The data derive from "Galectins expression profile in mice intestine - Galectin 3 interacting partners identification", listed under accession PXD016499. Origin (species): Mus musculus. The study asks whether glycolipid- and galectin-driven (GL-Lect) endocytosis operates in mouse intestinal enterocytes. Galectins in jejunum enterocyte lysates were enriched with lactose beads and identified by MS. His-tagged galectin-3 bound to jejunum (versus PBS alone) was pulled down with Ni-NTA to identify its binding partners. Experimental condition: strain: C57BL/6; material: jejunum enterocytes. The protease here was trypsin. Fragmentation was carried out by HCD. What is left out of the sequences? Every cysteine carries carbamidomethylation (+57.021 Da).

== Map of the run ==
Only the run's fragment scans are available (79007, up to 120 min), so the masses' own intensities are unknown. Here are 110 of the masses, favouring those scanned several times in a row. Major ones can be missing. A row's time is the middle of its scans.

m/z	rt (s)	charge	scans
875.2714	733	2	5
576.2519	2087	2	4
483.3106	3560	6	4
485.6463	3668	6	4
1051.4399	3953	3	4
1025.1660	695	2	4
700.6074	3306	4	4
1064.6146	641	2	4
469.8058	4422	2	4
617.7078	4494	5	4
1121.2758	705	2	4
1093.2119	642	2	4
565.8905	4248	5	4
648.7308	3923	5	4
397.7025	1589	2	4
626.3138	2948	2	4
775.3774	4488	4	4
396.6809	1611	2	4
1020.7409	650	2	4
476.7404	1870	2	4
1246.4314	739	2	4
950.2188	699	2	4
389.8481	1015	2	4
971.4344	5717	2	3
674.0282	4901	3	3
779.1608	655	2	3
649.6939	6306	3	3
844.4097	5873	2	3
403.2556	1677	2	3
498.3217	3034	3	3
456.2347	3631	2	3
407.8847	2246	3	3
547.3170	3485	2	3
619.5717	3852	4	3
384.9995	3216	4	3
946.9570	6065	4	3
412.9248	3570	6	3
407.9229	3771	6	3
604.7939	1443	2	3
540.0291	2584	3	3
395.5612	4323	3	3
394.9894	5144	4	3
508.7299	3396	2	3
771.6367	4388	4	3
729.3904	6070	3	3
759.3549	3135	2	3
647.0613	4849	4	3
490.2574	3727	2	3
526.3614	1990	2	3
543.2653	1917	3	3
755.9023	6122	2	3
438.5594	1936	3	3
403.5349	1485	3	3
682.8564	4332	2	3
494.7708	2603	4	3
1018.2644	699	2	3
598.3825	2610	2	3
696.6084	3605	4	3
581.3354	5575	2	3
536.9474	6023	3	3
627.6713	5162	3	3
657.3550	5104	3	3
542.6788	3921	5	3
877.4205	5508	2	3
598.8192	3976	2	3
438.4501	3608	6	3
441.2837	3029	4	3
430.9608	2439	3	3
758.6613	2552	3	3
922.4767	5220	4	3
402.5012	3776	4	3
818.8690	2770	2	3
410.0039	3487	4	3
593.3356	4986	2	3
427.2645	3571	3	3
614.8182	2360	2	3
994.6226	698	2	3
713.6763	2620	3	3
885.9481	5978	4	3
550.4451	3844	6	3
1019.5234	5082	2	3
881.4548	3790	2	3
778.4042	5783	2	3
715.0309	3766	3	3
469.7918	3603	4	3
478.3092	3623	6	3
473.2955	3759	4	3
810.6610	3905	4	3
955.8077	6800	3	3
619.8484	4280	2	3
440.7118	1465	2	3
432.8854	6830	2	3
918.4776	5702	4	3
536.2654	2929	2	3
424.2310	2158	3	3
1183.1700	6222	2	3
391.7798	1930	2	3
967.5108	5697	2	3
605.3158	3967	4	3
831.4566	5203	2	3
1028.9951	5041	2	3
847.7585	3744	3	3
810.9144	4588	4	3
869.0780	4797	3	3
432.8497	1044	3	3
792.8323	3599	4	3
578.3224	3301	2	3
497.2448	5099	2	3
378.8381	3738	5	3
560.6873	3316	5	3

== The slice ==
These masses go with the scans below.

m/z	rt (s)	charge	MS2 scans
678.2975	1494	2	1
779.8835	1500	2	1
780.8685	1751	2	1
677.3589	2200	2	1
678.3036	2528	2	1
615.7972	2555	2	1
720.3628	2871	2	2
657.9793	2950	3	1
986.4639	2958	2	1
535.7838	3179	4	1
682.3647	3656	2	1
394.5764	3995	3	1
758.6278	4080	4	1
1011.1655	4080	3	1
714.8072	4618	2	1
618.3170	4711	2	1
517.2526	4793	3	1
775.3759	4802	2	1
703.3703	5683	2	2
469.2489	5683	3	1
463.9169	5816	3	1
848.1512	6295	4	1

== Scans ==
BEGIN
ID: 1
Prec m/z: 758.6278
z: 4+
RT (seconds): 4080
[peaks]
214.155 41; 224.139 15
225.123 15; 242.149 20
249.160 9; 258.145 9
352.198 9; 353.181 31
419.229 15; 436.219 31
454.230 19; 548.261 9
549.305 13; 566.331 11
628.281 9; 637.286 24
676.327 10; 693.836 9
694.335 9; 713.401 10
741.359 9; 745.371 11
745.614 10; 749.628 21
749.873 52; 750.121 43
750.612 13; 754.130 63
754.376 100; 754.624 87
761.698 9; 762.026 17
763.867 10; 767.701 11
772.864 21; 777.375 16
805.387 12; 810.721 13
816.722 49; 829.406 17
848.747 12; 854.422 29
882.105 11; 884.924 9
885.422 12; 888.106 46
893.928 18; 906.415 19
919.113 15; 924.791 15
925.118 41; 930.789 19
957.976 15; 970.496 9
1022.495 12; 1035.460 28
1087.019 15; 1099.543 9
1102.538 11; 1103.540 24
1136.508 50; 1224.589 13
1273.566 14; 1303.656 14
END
Potential peptides:
1. QLQTLFQEEKELGTLHTEETQEGSQK (99%)
Fragment annotation: 754.38 -> precursor-NH3^4, 754.62 -> precursor-NH3^4 13C, 754.13 -> precursor-H2O^4, 1136.51 -> y_10, 816.72 -> y_21^3, 888.11 -> y_23^3, 214.16 -> a_2, 353.18 -> b_3-NH3, 854.42 -> y_22^3, 1035.46 -> y_9, 637.29 -> y_11^2, 772.86 -> y_14^2, 242.15 -> b_2, 454.23 -> b_4-NH3, 906.42 -> y_8, 930.79 -> y_24^3, 893.93 -> y_16^2, 829.41 -> y_15^2, 777.38 -> y_7, 225.12 -> b_2-NH3, 1087.02 -> y_19^2, 957.98 -> y_17^2, 419.23 -> y_4, 224.14 -> b_2-H2O, 1273.57 -> y_11, 1224.59 -> y_21^2, 1022.50 -> y_18^2, 885.42 -> y_16-NH3^2, 566.33 -> b_5-H2O, 767.70 -> y_20^3, 713.40 -> b_6-H2O, 676.33 -> y_6, 694.34 -> y_12^2 13C, 693.84 -> y_12^2, 352.20 -> b_3-H2O, 628.28 -> y_11-H2O^2, 884.92 -> y_16-H2O^2, 1099.54 -> b_9-H2O, 970.50 -> b_8-H2O, 258.15 -> y_2-NH3

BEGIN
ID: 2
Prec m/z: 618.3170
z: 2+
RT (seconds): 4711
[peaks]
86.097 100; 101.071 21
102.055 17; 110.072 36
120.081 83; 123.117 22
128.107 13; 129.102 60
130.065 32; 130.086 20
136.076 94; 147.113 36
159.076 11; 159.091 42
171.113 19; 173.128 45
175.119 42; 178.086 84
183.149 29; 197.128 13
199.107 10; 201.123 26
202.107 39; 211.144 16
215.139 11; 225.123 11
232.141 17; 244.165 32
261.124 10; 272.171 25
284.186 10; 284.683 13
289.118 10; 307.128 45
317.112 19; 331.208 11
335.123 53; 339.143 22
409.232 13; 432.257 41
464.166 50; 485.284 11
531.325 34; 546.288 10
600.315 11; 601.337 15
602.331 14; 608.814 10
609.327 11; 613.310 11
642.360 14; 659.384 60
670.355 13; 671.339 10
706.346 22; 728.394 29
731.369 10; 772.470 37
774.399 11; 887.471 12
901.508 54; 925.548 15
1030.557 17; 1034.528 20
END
Potential peptides:
1. [+42.0106]-YEELQVTVGR (85%)
Fragment annotation: 86.10 -> imm L/I, 136.08 -> imm Y, 178.09 -> a_1, 659.38 -> y_6, 901.51 -> y_8, 335.12 -> b_2, 464.17 -> b_3, 307.13 -> a_2, 173.13 -> VT-CO internal, 175.12 -> y_1, 432.26 -> y_4, 772.47 -> y_7, 531.33 -> y_5, 201.12 -> VT internal, 101.07 -> imm Q, 317.11 -> b_2-H2O, 102.06 -> imm E, 1030.56 -> y_9, 232.14 -> y_2, 642.36 -> y_6-NH3, 331.21 -> y_3

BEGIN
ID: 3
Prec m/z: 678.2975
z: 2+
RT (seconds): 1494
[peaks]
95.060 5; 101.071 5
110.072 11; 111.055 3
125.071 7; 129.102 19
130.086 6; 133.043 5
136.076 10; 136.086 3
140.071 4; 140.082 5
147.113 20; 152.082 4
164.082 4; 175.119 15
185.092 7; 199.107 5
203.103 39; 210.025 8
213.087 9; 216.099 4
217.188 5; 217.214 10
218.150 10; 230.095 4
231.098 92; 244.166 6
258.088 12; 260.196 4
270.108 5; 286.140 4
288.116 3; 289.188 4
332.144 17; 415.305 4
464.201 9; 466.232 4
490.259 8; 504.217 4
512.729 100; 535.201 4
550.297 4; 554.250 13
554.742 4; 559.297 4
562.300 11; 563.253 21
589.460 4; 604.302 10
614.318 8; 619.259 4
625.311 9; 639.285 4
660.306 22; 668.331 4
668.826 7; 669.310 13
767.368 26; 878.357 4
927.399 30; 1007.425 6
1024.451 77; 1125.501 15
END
Potential peptides:
1. TETPCYNSNAAK (99%)
Fragment annotation: 512.73 -> y_9^2, 231.10 -> b_2, 1024.45 -> y_9, 203.10 -> a_2, 927.40 -> y_8, 767.37 -> y_7, 563.25 -> y_10^2, 147.11 -> y_1, 129.10 -> y_1-H2O, 332.14 -> b_3, 1125.50 -> y_10, 554.25 -> y_10-H2O^2, 136.08 -> imm Y, 218.15 -> y_2, 604.30 -> y_6, 213.09 -> b_2-H2O, 464.20 -> y_8^2, 490.26 -> y_5, 130.09 -> y_1-NH3, 1007.43 -> y_9-NH3, 199.11 -> TP internal, 133.04 -> imm C(cam), 289.19 -> y_3, 554.74 -> y_10-NH3^2, 619.26 -> y_11-NH3^2, 504.22 -> y_9-NH3^2, 535.20 -> PCYN internal

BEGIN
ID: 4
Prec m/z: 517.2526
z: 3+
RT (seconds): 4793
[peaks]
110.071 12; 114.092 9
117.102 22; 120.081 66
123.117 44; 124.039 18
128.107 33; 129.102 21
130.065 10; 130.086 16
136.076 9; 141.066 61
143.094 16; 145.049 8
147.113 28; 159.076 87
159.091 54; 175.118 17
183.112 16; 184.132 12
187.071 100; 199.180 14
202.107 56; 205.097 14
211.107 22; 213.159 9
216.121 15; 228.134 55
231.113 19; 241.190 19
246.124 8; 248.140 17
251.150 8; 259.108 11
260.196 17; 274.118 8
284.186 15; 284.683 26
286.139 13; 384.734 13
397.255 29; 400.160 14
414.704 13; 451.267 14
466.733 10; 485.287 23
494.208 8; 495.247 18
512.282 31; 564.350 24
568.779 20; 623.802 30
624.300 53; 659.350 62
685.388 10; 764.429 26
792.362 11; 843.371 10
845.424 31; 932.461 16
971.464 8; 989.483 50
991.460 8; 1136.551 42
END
Potential peptides:
1. GEVQFGSWFDHIK (99%)
Fragment annotation: 187.07 -> b_2, 159.08 -> a_2, 120.08 -> imm F, 659.35 -> y_5, 228.13 -> VQ internal, 159.09 -> imm W, 624.30 -> y_10-NH3^2, 989.48 -> y_8, 1136.55 -> y_9, 512.28 -> y_4, 845.42 -> y_6, 623.80 -> y_10-H2O^2, 397.26 -> y_3, 147.11 -> y_1, 129.10 -> y_1-H2O, 568.78 -> y_9^2, 495.25 -> y_8^2, 260.20 -> y_2, 932.46 -> y_7, 130.09 -> y_1-NH3, 400.16 -> FDH internal, 205.10 -> FG internal, 414.70 -> y_6-NH3^2, 286.14 -> b_3, 110.07 -> imm H, 466.73 -> y_7^2, 971.46 -> y_8-H2O, 246.12 -> SW-CO internal, 274.12 -> SW internal, 251.15 -> HI internal

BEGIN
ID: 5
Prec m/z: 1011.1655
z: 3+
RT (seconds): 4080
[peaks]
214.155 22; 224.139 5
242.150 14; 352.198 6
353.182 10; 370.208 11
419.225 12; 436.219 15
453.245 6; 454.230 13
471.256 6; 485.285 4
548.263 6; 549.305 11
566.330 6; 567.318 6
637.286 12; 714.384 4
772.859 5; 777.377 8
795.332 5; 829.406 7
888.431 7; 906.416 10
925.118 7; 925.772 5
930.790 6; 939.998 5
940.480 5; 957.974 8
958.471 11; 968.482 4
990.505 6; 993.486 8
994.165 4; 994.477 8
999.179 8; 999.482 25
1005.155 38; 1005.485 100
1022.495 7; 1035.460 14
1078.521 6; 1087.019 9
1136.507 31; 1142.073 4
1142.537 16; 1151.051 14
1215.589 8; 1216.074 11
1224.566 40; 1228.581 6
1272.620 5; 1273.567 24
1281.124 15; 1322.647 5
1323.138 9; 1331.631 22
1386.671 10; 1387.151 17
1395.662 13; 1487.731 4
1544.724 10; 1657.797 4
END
The same neutral mass as scan 1, at another charge and at about the same time. The peaks in common include that scan's y_11, y_11^2, y_14^2, y_15^2, y_17^2, y_18^2, y_19^2 and y_24^3.
Potential peptides:
1. QLQTLFQEEKELGTLHTEETQEGSQK (99%)
Fragment annotation: 1005.49 -> precursor-NH3^3, 1005.16 -> precursor-H2O^3, 1136.51 -> y_10, 1273.57 -> y_11, 214.16 -> a_2, 1387.15 -> y_24-NH3^2, 1142.54 -> y_20-NH3^2, 1281.12 -> y_22^2, 1151.05 -> y_20^2, 1035.46 -> y_9, 242.15 -> b_2, 1395.66 -> y_24^2, 454.23 -> b_4-NH3, 419.23 -> y_4, 637.29 -> y_11^2, 1216.07 -> y_21-NH3^2, 370.21 -> b_3, 958.47 -> y_17^2 13C, 353.18 -> b_3-NH3, 906.42 -> y_8, 1544.72 -> y_14, 1087.02 -> y_19^2, 1323.14 -> y_23-NH3^2, 777.38 -> y_7, 957.97 -> y_17^2, 829.41 -> y_15^2, 1022.50 -> y_18^2, 566.33 -> b_5-H2O, 548.26 -> y_5, 567.32 -> b_5-NH3, 471.26 -> b_4, 453.25 -> b_4-H2O, 930.79 -> y_24^3, 352.20 -> b_3-H2O, 990.51 -> b_17-NH3^2, 772.86 -> y_14^2, 224.14 -> b_2-H2O, 1272.62 -> y_22-NH3^2, 1322.65 -> y_23-H2O^2, 968.48 -> y_25^3, 714.38 -> b_6-NH3, 1657.80 -> y_15

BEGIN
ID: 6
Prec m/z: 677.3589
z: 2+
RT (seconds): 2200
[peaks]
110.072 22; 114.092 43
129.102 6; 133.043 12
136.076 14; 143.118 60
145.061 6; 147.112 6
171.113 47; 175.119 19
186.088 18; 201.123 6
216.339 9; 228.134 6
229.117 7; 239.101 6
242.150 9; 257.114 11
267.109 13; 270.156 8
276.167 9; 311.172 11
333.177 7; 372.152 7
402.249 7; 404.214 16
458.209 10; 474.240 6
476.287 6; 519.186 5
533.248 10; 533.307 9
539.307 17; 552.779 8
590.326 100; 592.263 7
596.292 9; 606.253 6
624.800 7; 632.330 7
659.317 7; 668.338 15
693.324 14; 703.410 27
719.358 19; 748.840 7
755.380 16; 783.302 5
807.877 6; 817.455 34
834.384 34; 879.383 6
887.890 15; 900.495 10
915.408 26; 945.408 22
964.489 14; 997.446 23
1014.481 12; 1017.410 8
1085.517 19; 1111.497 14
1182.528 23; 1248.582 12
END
Potential peptides:
1. HEQISDLDRLK (60%)
Fragment annotation: 110.07 -> imm H, 267.11 -> b_2, 147.11 -> y_1, 129.10 -> y_1-H2O
Another precursor seems to contribute: SGSGTM[+15.9949]NLGGSLTR, 2+, precursor 677.32. Ions: 145.06 -> b_2, 175.12 -> y_1, 276.17 -> y_2, 533.31 -> y_5, 590.33 -> y_6, 703.41 -> y_7, 817.46 -> y_8, 964.49 -> y_9

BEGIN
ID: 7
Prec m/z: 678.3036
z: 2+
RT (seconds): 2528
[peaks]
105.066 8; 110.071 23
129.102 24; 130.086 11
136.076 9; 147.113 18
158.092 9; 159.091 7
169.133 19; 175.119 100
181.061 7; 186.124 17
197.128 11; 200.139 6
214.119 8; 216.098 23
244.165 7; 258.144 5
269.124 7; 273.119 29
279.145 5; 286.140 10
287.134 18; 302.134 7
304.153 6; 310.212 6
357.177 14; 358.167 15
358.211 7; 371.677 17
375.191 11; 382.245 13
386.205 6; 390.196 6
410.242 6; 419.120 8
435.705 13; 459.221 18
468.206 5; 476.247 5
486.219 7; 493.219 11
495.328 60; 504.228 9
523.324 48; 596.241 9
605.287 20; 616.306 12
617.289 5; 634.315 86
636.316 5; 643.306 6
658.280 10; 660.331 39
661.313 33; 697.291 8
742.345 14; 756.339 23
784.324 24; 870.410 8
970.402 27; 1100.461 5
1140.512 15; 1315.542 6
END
Potential peptides:
1. SQGLWSTSCSSR (99%)
Fragment annotation: 175.12 -> y_1, 273.12 -> b_3, 970.40 -> y_8, 784.32 -> y_7, 216.10 -> b_2, 1140.51 -> y_10, 742.35 -> b_7-H2O, 596.24 -> y_5, 158.09 -> y_1-NH3, 697.29 -> y_6, 159.09 -> imm W, 358.21 -> a_4, 386.21 -> b_4

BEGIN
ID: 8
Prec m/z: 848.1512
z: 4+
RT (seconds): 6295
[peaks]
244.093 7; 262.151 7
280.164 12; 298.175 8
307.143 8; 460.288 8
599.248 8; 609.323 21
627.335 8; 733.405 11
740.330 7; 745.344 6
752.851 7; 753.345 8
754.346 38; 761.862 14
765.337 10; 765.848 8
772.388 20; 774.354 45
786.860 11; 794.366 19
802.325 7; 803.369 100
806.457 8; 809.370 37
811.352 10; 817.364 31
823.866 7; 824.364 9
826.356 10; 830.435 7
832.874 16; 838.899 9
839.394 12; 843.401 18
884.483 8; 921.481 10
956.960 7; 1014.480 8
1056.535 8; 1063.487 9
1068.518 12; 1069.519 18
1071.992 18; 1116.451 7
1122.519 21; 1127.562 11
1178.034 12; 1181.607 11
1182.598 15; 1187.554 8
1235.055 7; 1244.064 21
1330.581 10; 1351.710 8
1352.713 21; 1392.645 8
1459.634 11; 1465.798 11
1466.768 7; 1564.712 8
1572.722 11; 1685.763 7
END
Potential peptides:
1. [+42.0106]-LSSPVTYIDQTDDNIIIETLNHEHYECK (30%)
Fragment annotation: 609.32 -> b_6-H2O, 1122.52 -> y_18^2, 1244.06 -> y_20^2, 772.39 -> b_7-H2O, 843.40 -> y_13^2, 1071.99 -> y_17^2, 1178.03 -> y_19-NH3^2, 280.16 -> PVT-H2O internal, 1572.72 -> y_12, 1459.63 -> y_11, 786.86 -> y_12^2, 1330.58 -> y_10, 1063.49 -> y_17-NH3^2, 627.34 -> b_6, 307.14 -> y_2, 298.18 -> PVT internal, 1014.48 -> y_16^2, 599.25 -> y_4, 956.96 -> y_15^2, 1116.45 -> y_8, 1235.06 -> y_20-H2O^2

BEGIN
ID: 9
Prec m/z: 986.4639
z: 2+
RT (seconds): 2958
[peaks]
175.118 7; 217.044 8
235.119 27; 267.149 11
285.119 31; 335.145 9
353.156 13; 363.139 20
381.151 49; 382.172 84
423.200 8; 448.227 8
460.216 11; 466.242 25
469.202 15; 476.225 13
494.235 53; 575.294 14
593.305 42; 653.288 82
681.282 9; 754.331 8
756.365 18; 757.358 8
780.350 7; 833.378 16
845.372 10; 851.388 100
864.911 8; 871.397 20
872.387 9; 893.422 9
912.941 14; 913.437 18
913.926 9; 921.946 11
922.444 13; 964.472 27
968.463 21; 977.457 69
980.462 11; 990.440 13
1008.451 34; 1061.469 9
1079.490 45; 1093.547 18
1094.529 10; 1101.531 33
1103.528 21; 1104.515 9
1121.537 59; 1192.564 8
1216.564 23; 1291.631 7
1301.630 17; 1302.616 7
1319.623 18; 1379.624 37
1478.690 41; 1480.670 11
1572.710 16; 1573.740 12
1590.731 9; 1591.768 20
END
Potential peptides:
1. EGGHIVYDHLPTPSSPHE (99%)
Fragment annotation: 851.39 -> y_8, 382.17 -> y_3, 653.29 -> y_6, 977.46 -> precursor-H2O^2, 1121.54 -> b_10, 494.24 -> b_5, 381.15 -> b_4, 593.31 -> b_6, 1478.69 -> y_13, 1379.62 -> y_12, 1008.45 -> b_9, 1101.53 -> y_10, 285.12 -> y_2, 964.47 -> y_9, 235.12 -> PH internal, 466.24 -> a_5, 1216.56 -> y_11, 1103.53 -> b_10-H2O, 871.40 -> b_8, 363.14 -> b_4-H2O, 1591.77 -> y_14, 756.37 -> b_7, 913.44 -> b_17^2 13C, 1319.62 -> b_12, 1093.55 -> a_10, 1301.63 -> b_12-H2O, 833.38 -> y_8-H2O, 469.20 -> y_4, 575.29 -> b_6-H2O, 912.94 -> b_17^2, 922.44 -> y_17^2 13C, 476.23 -> b_5-H2O, 353.16 -> a_4, 990.44 -> b_9-H2O, 1573.74 -> y_14-H2O, 980.46 -> a_9, 921.95 -> y_17^2, 1590.73 -> b_15, 893.42 -> y_16^2, 754.33 -> y_7, 864.91 -> y_15^2

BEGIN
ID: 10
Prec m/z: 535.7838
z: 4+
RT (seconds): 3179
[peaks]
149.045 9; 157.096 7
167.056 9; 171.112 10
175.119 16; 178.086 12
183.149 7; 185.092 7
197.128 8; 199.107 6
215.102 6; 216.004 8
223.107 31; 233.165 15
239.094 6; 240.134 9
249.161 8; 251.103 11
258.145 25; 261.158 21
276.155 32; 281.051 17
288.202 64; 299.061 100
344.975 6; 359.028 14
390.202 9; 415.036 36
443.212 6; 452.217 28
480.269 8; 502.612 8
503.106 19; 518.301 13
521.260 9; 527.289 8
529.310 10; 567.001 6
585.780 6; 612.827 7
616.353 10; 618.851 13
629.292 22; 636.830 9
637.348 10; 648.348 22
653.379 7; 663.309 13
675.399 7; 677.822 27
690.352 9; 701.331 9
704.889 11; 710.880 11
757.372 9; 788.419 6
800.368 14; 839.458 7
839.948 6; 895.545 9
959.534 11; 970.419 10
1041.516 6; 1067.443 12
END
Potential peptides:
1. YGLEGTVFFEEKDKPKPR (90%)
Fragment annotation: 175.12 -> y_1, 710.88 -> y_11^2, 637.35 -> y_10^2, 249.16 -> y_4^2, 839.46 -> y_14^2

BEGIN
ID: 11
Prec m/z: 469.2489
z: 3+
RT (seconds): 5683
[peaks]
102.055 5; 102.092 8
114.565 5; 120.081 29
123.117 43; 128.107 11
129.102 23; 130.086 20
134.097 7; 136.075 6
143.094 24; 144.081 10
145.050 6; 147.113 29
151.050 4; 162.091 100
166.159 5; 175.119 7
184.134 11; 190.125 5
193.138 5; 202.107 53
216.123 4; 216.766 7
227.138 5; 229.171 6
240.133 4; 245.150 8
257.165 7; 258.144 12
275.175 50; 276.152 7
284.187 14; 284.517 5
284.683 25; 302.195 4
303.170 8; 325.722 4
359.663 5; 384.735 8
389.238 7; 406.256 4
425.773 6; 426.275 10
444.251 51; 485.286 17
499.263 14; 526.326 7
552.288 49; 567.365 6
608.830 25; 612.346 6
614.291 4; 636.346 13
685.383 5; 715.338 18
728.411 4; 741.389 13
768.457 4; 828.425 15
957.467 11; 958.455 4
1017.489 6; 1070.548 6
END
Potential peptides:
1. [+42.0106]-FLTDLRNDIEK (85%)
Fragment annotation: 162.09 -> a_1, 444.25 -> y_7^2, 275.18 -> a_2, 552.29 -> y_9^2, 120.08 -> imm F, 147.11 -> y_1, 608.83 -> y_10^2, 129.10 -> y_1-H2O, 130.09 -> y_1-NH3, 499.26 -> DLRN internal, 258.14 -> y_2-H2O, 303.17 -> b_2, 389.24 -> y_3, 276.15 -> y_2, 1017.49 -> b_8, 102.06 -> imm E

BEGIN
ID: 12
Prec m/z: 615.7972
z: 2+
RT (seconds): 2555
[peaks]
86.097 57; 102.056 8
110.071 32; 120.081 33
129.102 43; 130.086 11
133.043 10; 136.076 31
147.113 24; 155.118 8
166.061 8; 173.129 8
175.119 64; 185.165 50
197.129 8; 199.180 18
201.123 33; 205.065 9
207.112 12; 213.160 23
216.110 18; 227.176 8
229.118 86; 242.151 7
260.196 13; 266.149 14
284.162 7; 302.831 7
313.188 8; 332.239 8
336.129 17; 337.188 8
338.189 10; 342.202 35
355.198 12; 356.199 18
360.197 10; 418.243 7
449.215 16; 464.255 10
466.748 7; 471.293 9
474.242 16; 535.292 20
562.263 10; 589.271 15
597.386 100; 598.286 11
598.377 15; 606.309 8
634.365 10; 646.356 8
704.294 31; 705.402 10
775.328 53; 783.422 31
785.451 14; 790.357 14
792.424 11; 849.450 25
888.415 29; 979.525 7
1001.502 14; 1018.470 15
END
Potential peptides:
1. FSM[+15.9949]GSAVAGM[+15.9949]LK (99%)
Fragment annotation: 86.10 -> imm L/I, 129.10 -> y_1-H2O, 120.08 -> imm F, 849.45 -> y_9, 147.11 -> y_1, 535.29 -> y_5, 785.45 -> y_9-CH4SO, 260.20 -> y_2, 207.11 -> a_2, 792.42 -> y_8, 130.09 -> y_1-NH3, 634.37 -> y_6, 464.26 -> y_4, 705.40 -> y_7, 471.29 -> y_5-CH4SO

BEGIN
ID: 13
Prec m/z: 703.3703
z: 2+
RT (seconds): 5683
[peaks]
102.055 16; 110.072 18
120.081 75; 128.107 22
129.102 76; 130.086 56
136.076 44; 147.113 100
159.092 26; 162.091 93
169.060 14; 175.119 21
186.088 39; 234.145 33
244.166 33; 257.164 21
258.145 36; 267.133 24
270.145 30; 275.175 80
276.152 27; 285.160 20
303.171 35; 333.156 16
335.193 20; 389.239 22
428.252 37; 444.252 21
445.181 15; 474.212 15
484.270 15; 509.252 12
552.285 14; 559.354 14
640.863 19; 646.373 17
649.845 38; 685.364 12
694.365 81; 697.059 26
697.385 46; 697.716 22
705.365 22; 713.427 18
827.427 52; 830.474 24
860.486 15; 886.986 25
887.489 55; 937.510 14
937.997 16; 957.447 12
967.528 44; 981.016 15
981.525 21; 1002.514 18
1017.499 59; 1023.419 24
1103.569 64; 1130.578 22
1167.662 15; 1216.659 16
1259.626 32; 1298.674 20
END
Same neutral mass as scan 11, at another charge and at about the same time. The peaks in common include scan 11's b_2, b_8, y_1, y_2, y_3, y_7^2 and y_9^2.
Potential peptides:
1. [+42.0106]-FLTDLRNDIEK (70%)
Fragment annotation: 147.11 -> y_1, 162.09 -> a_1, 694.37 -> precursor-H2O^2, 275.18 -> a_2, 129.10 -> y_1-H2O, 120.08 -> imm F, 1103.57 -> y_9, 1017.50 -> b_8, 130.09 -> y_1-NH3, 887.49 -> y_7, 258.15 -> y_2-H2O, 303.17 -> b_2, 1259.63 -> b_10, 276.15 -> y_2, 1130.58 -> b_9, 389.24 -> y_3, 444.25 -> y_7^2, 285.16 -> b_2-H2O, 1002.51 -> y_8, 102.06 -> imm E, 1216.66 -> y_10, 552.29 -> y_9^2, 509.25 -> b_8^2

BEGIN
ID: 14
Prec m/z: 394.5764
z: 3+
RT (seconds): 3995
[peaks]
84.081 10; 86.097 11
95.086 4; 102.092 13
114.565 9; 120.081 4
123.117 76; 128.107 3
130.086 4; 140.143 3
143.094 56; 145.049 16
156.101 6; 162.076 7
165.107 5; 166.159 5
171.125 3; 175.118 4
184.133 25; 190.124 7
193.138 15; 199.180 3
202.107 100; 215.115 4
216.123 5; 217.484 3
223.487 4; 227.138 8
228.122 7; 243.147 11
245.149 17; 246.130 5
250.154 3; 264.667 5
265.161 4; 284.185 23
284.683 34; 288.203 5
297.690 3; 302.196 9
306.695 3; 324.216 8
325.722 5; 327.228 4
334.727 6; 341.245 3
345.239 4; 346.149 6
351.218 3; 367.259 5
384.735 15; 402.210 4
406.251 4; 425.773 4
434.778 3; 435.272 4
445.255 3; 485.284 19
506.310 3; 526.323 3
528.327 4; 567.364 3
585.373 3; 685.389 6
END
Potential peptides:
1. LLHVVNAFLR (90%)
Fragment annotation: 245.15 -> y_4-NH3^2, 86.10 -> imm L/I, 288.20 -> y_2, 120.08 -> imm F, 435.27 -> y_3, 175.12 -> y_1, 199.18 -> a_2, 506.31 -> y_4

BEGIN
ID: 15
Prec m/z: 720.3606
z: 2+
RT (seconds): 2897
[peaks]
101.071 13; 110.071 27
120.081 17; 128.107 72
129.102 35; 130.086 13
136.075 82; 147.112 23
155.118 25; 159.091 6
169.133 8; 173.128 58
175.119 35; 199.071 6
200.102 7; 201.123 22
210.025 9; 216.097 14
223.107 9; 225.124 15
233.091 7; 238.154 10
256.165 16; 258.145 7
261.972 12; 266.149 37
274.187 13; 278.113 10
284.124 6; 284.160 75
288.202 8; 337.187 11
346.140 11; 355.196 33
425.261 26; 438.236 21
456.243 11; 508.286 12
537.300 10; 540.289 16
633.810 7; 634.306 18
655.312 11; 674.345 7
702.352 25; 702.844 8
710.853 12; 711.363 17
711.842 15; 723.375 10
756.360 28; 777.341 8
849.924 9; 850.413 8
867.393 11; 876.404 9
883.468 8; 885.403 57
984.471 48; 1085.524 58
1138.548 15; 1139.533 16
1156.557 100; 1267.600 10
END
Potential peptides:
1. [+42.0106]-LQATVETDDHIR (85%)
Fragment annotation: 1156.56 -> y_10, 284.16 -> b_2, 128.11 -> a_1, 1085.52 -> y_9, 173.13 -> TV-CO internal, 885.40 -> y_7, 984.47 -> y_8, 266.15 -> b_2-H2O, 175.12 -> y_1, 355.20 -> b_3, 756.36 -> y_6, 110.07 -> imm H, 425.26 -> y_3, 201.12 -> TV internal, 438.24 -> b_4-H2O, 540.29 -> y_4, 1139.53 -> y_10-NH3, 256.17 -> a_2, 711.84 -> precursor-NH3^2, 1138.55 -> y_10-H2O, 101.07 -> imm Q, 655.31 -> y_5, 867.39 -> y_7-H2O, 337.19 -> b_3-H2O, 456.24 -> b_4, 537.30 -> b_5-H2O, 288.20 -> y_2, 633.81 -> y_11-H2O^2, 200.10 -> QA internal

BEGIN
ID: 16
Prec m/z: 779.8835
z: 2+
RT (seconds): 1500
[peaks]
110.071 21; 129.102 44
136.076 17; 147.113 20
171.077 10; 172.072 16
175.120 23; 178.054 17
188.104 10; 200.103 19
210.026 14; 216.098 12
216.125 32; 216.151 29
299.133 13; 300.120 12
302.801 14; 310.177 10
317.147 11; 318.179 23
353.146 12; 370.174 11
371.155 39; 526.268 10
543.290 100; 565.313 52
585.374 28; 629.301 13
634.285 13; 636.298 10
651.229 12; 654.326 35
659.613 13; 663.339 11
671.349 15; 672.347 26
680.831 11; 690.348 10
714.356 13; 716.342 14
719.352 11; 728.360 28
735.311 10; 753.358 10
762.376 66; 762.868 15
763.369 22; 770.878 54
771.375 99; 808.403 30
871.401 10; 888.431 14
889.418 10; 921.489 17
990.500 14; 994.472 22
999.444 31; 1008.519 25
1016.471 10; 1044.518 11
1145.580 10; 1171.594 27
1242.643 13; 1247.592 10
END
Potential peptides:
1. QSTAYSLHQPQGNK (99%)
Fragment annotation: 543.29 -> y_5, 771.38 -> precursor-NH3^2, 770.88 -> precursor-H2O^2, 129.10 -> y_1-H2O, 371.16 -> b_4-NH3, 654.33 -> y_6-NH3, 999.44 -> b_9-NH3, 808.40 -> y_7, 1171.59 -> y_10, 672.35 -> y_12^2, 1008.52 -> y_9, 318.18 -> y_3, 110.07 -> imm H, 147.11 -> y_1, 921.49 -> y_8, 136.08 -> imm Y, 172.07 -> GN internal, 671.35 -> y_6, 888.43 -> b_8, 990.50 -> y_9-H2O, 1242.64 -> y_11, 299.13 -> b_3-H2O, 300.12 -> b_3-NH3, 216.10 -> b_2, 663.34 -> y_12-H2O^2, 370.17 -> b_4-H2O, 317.15 -> b_3, 1016.47 -> b_9, 871.40 -> b_8-NH3, 526.27 -> y_5-NH3, 188.10 -> a_2

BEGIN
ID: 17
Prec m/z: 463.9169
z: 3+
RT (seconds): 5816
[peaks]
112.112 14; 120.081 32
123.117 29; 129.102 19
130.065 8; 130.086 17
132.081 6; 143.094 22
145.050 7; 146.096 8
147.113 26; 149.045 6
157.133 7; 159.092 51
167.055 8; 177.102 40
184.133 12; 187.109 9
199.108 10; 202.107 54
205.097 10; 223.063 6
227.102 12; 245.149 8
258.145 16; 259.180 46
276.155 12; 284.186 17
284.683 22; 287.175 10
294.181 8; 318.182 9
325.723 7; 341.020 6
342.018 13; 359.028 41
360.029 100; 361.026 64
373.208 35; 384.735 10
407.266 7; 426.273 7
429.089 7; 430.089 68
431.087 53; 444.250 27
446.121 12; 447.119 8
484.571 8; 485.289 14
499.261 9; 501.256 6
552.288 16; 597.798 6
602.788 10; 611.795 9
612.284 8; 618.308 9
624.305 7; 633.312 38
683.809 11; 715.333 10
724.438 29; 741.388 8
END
Compared with scan 11, this peptide measures about 16.00 Da lighter. Shared peaks include that scan's y_1, y_2, y_7^2 and y_9^2. Shifted by that mass: scan 11's b_2 to 287.18.
Potential peptides:
1. [+26.0157]-FLTDLRNDIEK (65%)
Fragment annotation: 259.18 -> a_2, 120.08 -> imm F, 444.25 -> y_7^2, 147.11 -> y_1, 129.10 -> y_1-H2O, 130.09 -> y_1-NH3, 552.29 -> y_9^2, 258.15 -> y_2-H2O, 276.16 -> y_2, 287.18 -> b_2, 618.31 -> y_5, 146.10 -> a_1, 501.26 -> b_8^2

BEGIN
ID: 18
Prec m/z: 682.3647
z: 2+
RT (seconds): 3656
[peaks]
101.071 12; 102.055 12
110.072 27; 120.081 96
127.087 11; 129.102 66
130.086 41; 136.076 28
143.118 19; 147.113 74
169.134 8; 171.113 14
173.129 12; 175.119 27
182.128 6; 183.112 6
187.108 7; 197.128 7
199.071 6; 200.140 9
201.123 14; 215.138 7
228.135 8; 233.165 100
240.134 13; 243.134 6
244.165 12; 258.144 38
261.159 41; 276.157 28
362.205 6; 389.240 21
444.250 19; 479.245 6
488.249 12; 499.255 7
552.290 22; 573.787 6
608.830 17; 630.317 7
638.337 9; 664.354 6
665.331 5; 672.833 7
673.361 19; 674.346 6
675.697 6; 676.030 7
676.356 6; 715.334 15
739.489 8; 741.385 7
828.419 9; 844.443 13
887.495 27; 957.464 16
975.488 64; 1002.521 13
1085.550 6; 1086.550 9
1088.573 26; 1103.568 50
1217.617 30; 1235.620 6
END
Against scan 11, this peptide measures about 42.01 Da lighter. The peaks in common include that scan's y_1, y_2, y_3, y_7^2, y_9^2 and y_10^2. Moved by the same mass: scan 11's b_2 to 261.16, b_8 to 975.49.
Potential peptides:
1. FLTDLRNDIEK (99%)
Fragment annotation: 233.17 -> a_2, 120.08 -> imm F, 147.11 -> y_1, 129.10 -> y_1-H2O, 975.49 -> b_8, 1103.57 -> y_9, 130.09 -> y_1-NH3, 261.16 -> b_2, 258.14 -> y_2-H2O, 1217.62 -> b_10, 276.16 -> y_2, 887.50 -> y_7, 1088.57 -> b_9, 552.29 -> y_9^2, 389.24 -> y_3, 444.25 -> y_7^2, 673.36 -> precursor-H2O^2, 608.83 -> y_10^2, 1002.52 -> y_8, 488.25 -> b_8^2, 102.06 -> imm E, 1086.55 -> y_9-NH3, 197.13 -> LT-H2O internal, 215.14 -> LT internal, 1085.55 -> y_9-H2O, 362.21 -> b_3, 243.13 -> IE internal, 479.25 -> b_8-H2O^2

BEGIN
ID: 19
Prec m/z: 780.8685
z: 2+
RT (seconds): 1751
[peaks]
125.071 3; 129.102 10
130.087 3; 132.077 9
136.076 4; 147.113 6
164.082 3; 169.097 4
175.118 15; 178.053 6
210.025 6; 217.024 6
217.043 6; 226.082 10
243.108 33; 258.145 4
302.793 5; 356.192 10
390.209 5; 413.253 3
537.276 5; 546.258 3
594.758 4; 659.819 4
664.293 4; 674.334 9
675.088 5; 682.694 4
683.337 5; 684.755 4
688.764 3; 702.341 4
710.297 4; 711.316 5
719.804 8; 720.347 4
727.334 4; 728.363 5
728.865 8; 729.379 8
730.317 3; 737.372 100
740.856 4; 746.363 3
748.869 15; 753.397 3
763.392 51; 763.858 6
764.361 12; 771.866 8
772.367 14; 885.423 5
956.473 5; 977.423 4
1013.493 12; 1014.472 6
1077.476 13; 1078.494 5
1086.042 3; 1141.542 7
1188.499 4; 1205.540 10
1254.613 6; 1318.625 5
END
Potential peptides:
1. NQLQGAM[+15.9949]QHFSQR (99%)
Fragment annotation: 243.11 -> b_2, 175.12 -> y_1, 748.87 -> precursor-CH4SO^2, 772.37 -> precursor-H2O^2 13C, 1077.48 -> y_9, 1013.49 -> y_9-CH4SO, 1205.54 -> y_10, 226.08 -> b_2-NH3, 356.19 -> b_3, 674.33 -> y_5, 771.87 -> precursor-H2O^2, 1141.54 -> y_10-CH4SO, 537.28 -> y_4, 390.21 -> y_3, 1318.63 -> y_11, 956.47 -> y_8-CH4SO, 659.82 -> y_11^2, 594.76 -> y_10-NH3^2

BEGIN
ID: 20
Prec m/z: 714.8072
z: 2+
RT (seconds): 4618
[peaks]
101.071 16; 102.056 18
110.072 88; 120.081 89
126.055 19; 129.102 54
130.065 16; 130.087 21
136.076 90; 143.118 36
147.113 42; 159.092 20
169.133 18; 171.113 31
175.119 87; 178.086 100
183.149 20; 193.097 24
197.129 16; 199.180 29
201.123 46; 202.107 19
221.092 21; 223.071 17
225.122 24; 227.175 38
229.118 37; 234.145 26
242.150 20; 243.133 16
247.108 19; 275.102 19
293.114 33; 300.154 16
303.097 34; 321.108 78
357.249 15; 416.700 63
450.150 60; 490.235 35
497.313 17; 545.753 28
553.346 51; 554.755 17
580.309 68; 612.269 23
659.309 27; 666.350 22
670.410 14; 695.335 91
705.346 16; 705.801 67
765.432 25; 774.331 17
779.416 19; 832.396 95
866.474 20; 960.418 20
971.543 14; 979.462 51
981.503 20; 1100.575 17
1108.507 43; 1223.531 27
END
Potential peptides:
1. [+42.0106]-YDEFHDYLER (85%)
Fragment annotation: 178.09 -> a_1, 832.40 -> y_6, 695.34 -> y_5, 136.08 -> imm Y, 120.08 -> imm F, 110.07 -> imm H, 175.12 -> y_1, 321.11 -> b_2, 580.31 -> y_4, 705.80 -> precursor-H2O^2, 416.70 -> y_6^2, 450.15 -> b_3, 979.46 -> y_7, 1108.51 -> y_8, 490.24 -> y_7^2, 303.10 -> b_2-H2O, 293.11 -> a_2, 545.75 -> y_8-H2O^2, 1223.53 -> y_9, 225.12 -> LE-H2O internal, 612.27 -> y_9^2, 102.06 -> imm E, 554.76 -> y_8^2, 243.13 -> LE internal

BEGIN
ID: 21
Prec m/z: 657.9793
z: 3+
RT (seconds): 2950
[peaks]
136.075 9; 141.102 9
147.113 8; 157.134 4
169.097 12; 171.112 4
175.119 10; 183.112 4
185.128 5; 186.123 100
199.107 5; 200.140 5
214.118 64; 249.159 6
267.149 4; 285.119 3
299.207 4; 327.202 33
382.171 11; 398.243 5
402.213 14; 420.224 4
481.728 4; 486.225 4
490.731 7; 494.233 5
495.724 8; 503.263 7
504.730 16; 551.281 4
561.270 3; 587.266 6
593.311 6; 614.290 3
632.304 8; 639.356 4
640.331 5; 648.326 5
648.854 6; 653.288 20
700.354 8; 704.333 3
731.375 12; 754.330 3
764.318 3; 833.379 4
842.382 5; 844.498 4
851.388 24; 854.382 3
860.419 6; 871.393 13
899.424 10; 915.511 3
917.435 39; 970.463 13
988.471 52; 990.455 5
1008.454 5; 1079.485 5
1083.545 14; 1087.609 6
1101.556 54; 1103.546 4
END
The same neutral mass as scan 9, at another charge and at about the same time. Recurring here: that scan's b_6, b_8, b_9, y_2, y_3, y_6, y_7 and y_8.
Potential peptides:
1. EGGHIVYDHLPTPSSPHE (99%)
Fragment annotation: 851.39 -> y_8, 653.29 -> y_6, 504.73 -> b_9^2, 871.39 -> b_8, 382.17 -> y_3, 136.08 -> imm Y, 495.72 -> b_9-H2O^2, 593.31 -> b_6, 1008.45 -> b_9, 494.23 -> b_5, 833.38 -> y_8-H2O, 285.12 -> y_2, 754.33 -> y_7, 561.27 -> b_10^2

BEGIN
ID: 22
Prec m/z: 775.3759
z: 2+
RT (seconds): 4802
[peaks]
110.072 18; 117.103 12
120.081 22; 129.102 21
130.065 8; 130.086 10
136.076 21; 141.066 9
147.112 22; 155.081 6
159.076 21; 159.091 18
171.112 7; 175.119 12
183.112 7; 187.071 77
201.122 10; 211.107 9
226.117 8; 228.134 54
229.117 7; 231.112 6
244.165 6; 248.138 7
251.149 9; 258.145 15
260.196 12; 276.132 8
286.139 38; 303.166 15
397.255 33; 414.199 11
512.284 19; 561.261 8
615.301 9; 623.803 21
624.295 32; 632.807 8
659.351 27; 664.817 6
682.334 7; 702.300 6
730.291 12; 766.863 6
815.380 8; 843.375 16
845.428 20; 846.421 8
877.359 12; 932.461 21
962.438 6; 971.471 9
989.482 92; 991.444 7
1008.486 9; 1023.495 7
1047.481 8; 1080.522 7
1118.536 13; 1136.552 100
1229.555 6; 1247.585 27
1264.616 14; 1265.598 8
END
The same neutral mass as scan 4, at another charge and at about the same time. Recurring here: scan 4's y_2, y_3, y_4, y_5, y_6, y_7, y_8 and y_9.
Potential peptides:
1. GEVQFGSWFDHIK (99%)
Fragment annotation: 1136.55 -> y_9, 989.48 -> y_8, 187.07 -> b_2, 228.13 -> VQ internal, 286.14 -> b_3, 397.26 -> y_3, 624.30 -> y_10-NH3^2, 659.35 -> y_5, 1247.59 -> y_10-NH3, 120.08 -> imm F, 147.11 -> y_1, 129.10 -> y_1-H2O, 932.46 -> y_7, 159.08 -> a_2, 623.80 -> y_10-H2O^2, 845.43 -> y_6, 512.28 -> y_4, 159.09 -> imm W, 110.07 -> imm H, 258.15 -> a_3, 1264.62 -> y_10, 1118.54 -> y_9-H2O, 260.20 -> y_2, 414.20 -> b_4, 130.09 -> y_1-NH3, 201.12 -> EV-CO internal, 211.11 -> EV-H2O internal, 971.47 -> y_8-H2O, 251.15 -> HI internal, 632.81 -> y_10^2, 561.26 -> b_5, 276.13 -> QF internal, 682.33 -> y_11^2, 248.14 -> QF-CO internal, 229.12 -> EV internal, 766.86 -> precursor-NH3^2

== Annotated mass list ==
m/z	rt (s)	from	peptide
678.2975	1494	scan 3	TETPCYNSNAAK
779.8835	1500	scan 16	QSTAYSLHQPQGNK
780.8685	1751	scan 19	NQLQGAM[+15.9949]QHFSQR
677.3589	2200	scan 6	HEQISDLDRLK (uncertain)
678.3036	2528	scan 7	SQGLWSTSCSSR
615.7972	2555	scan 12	FSM[+15.9949]GSAVAGM[+15.9949]LK
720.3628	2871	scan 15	[+42.0106]-LQATVETDDHIR
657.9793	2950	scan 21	EGGHIVYDHLPTPSSPHE
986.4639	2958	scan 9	EGGHIVYDHLPTPSSPHE
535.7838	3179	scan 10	YGLEGTVFFEEKDKPKPR
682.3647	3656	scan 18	FLTDLRNDIEK
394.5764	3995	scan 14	LLHVVNAFLR
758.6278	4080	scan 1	QLQTLFQEEKELGTLHTEETQEGSQK
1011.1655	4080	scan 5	QLQTLFQEEKELGTLHTEETQEGSQK
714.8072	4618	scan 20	[+42.0106]-YDEFHDYLER
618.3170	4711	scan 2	[+42.0106]-YEELQVTVGR
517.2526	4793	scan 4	GEVQFGSWFDHIK
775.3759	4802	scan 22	GEVQFGSWFDHIK
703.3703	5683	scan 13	[+42.0106]-FLTDLRNDIEK (uncertain)
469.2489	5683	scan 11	[+42.0106]-FLTDLRNDIEK
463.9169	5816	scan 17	[+26.0157]-FLTDLRNDIEK (uncertain)
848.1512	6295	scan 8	[+42.0106]-LSSPVTYIDQTDDNIIIETLNHEHYECK (only a guess)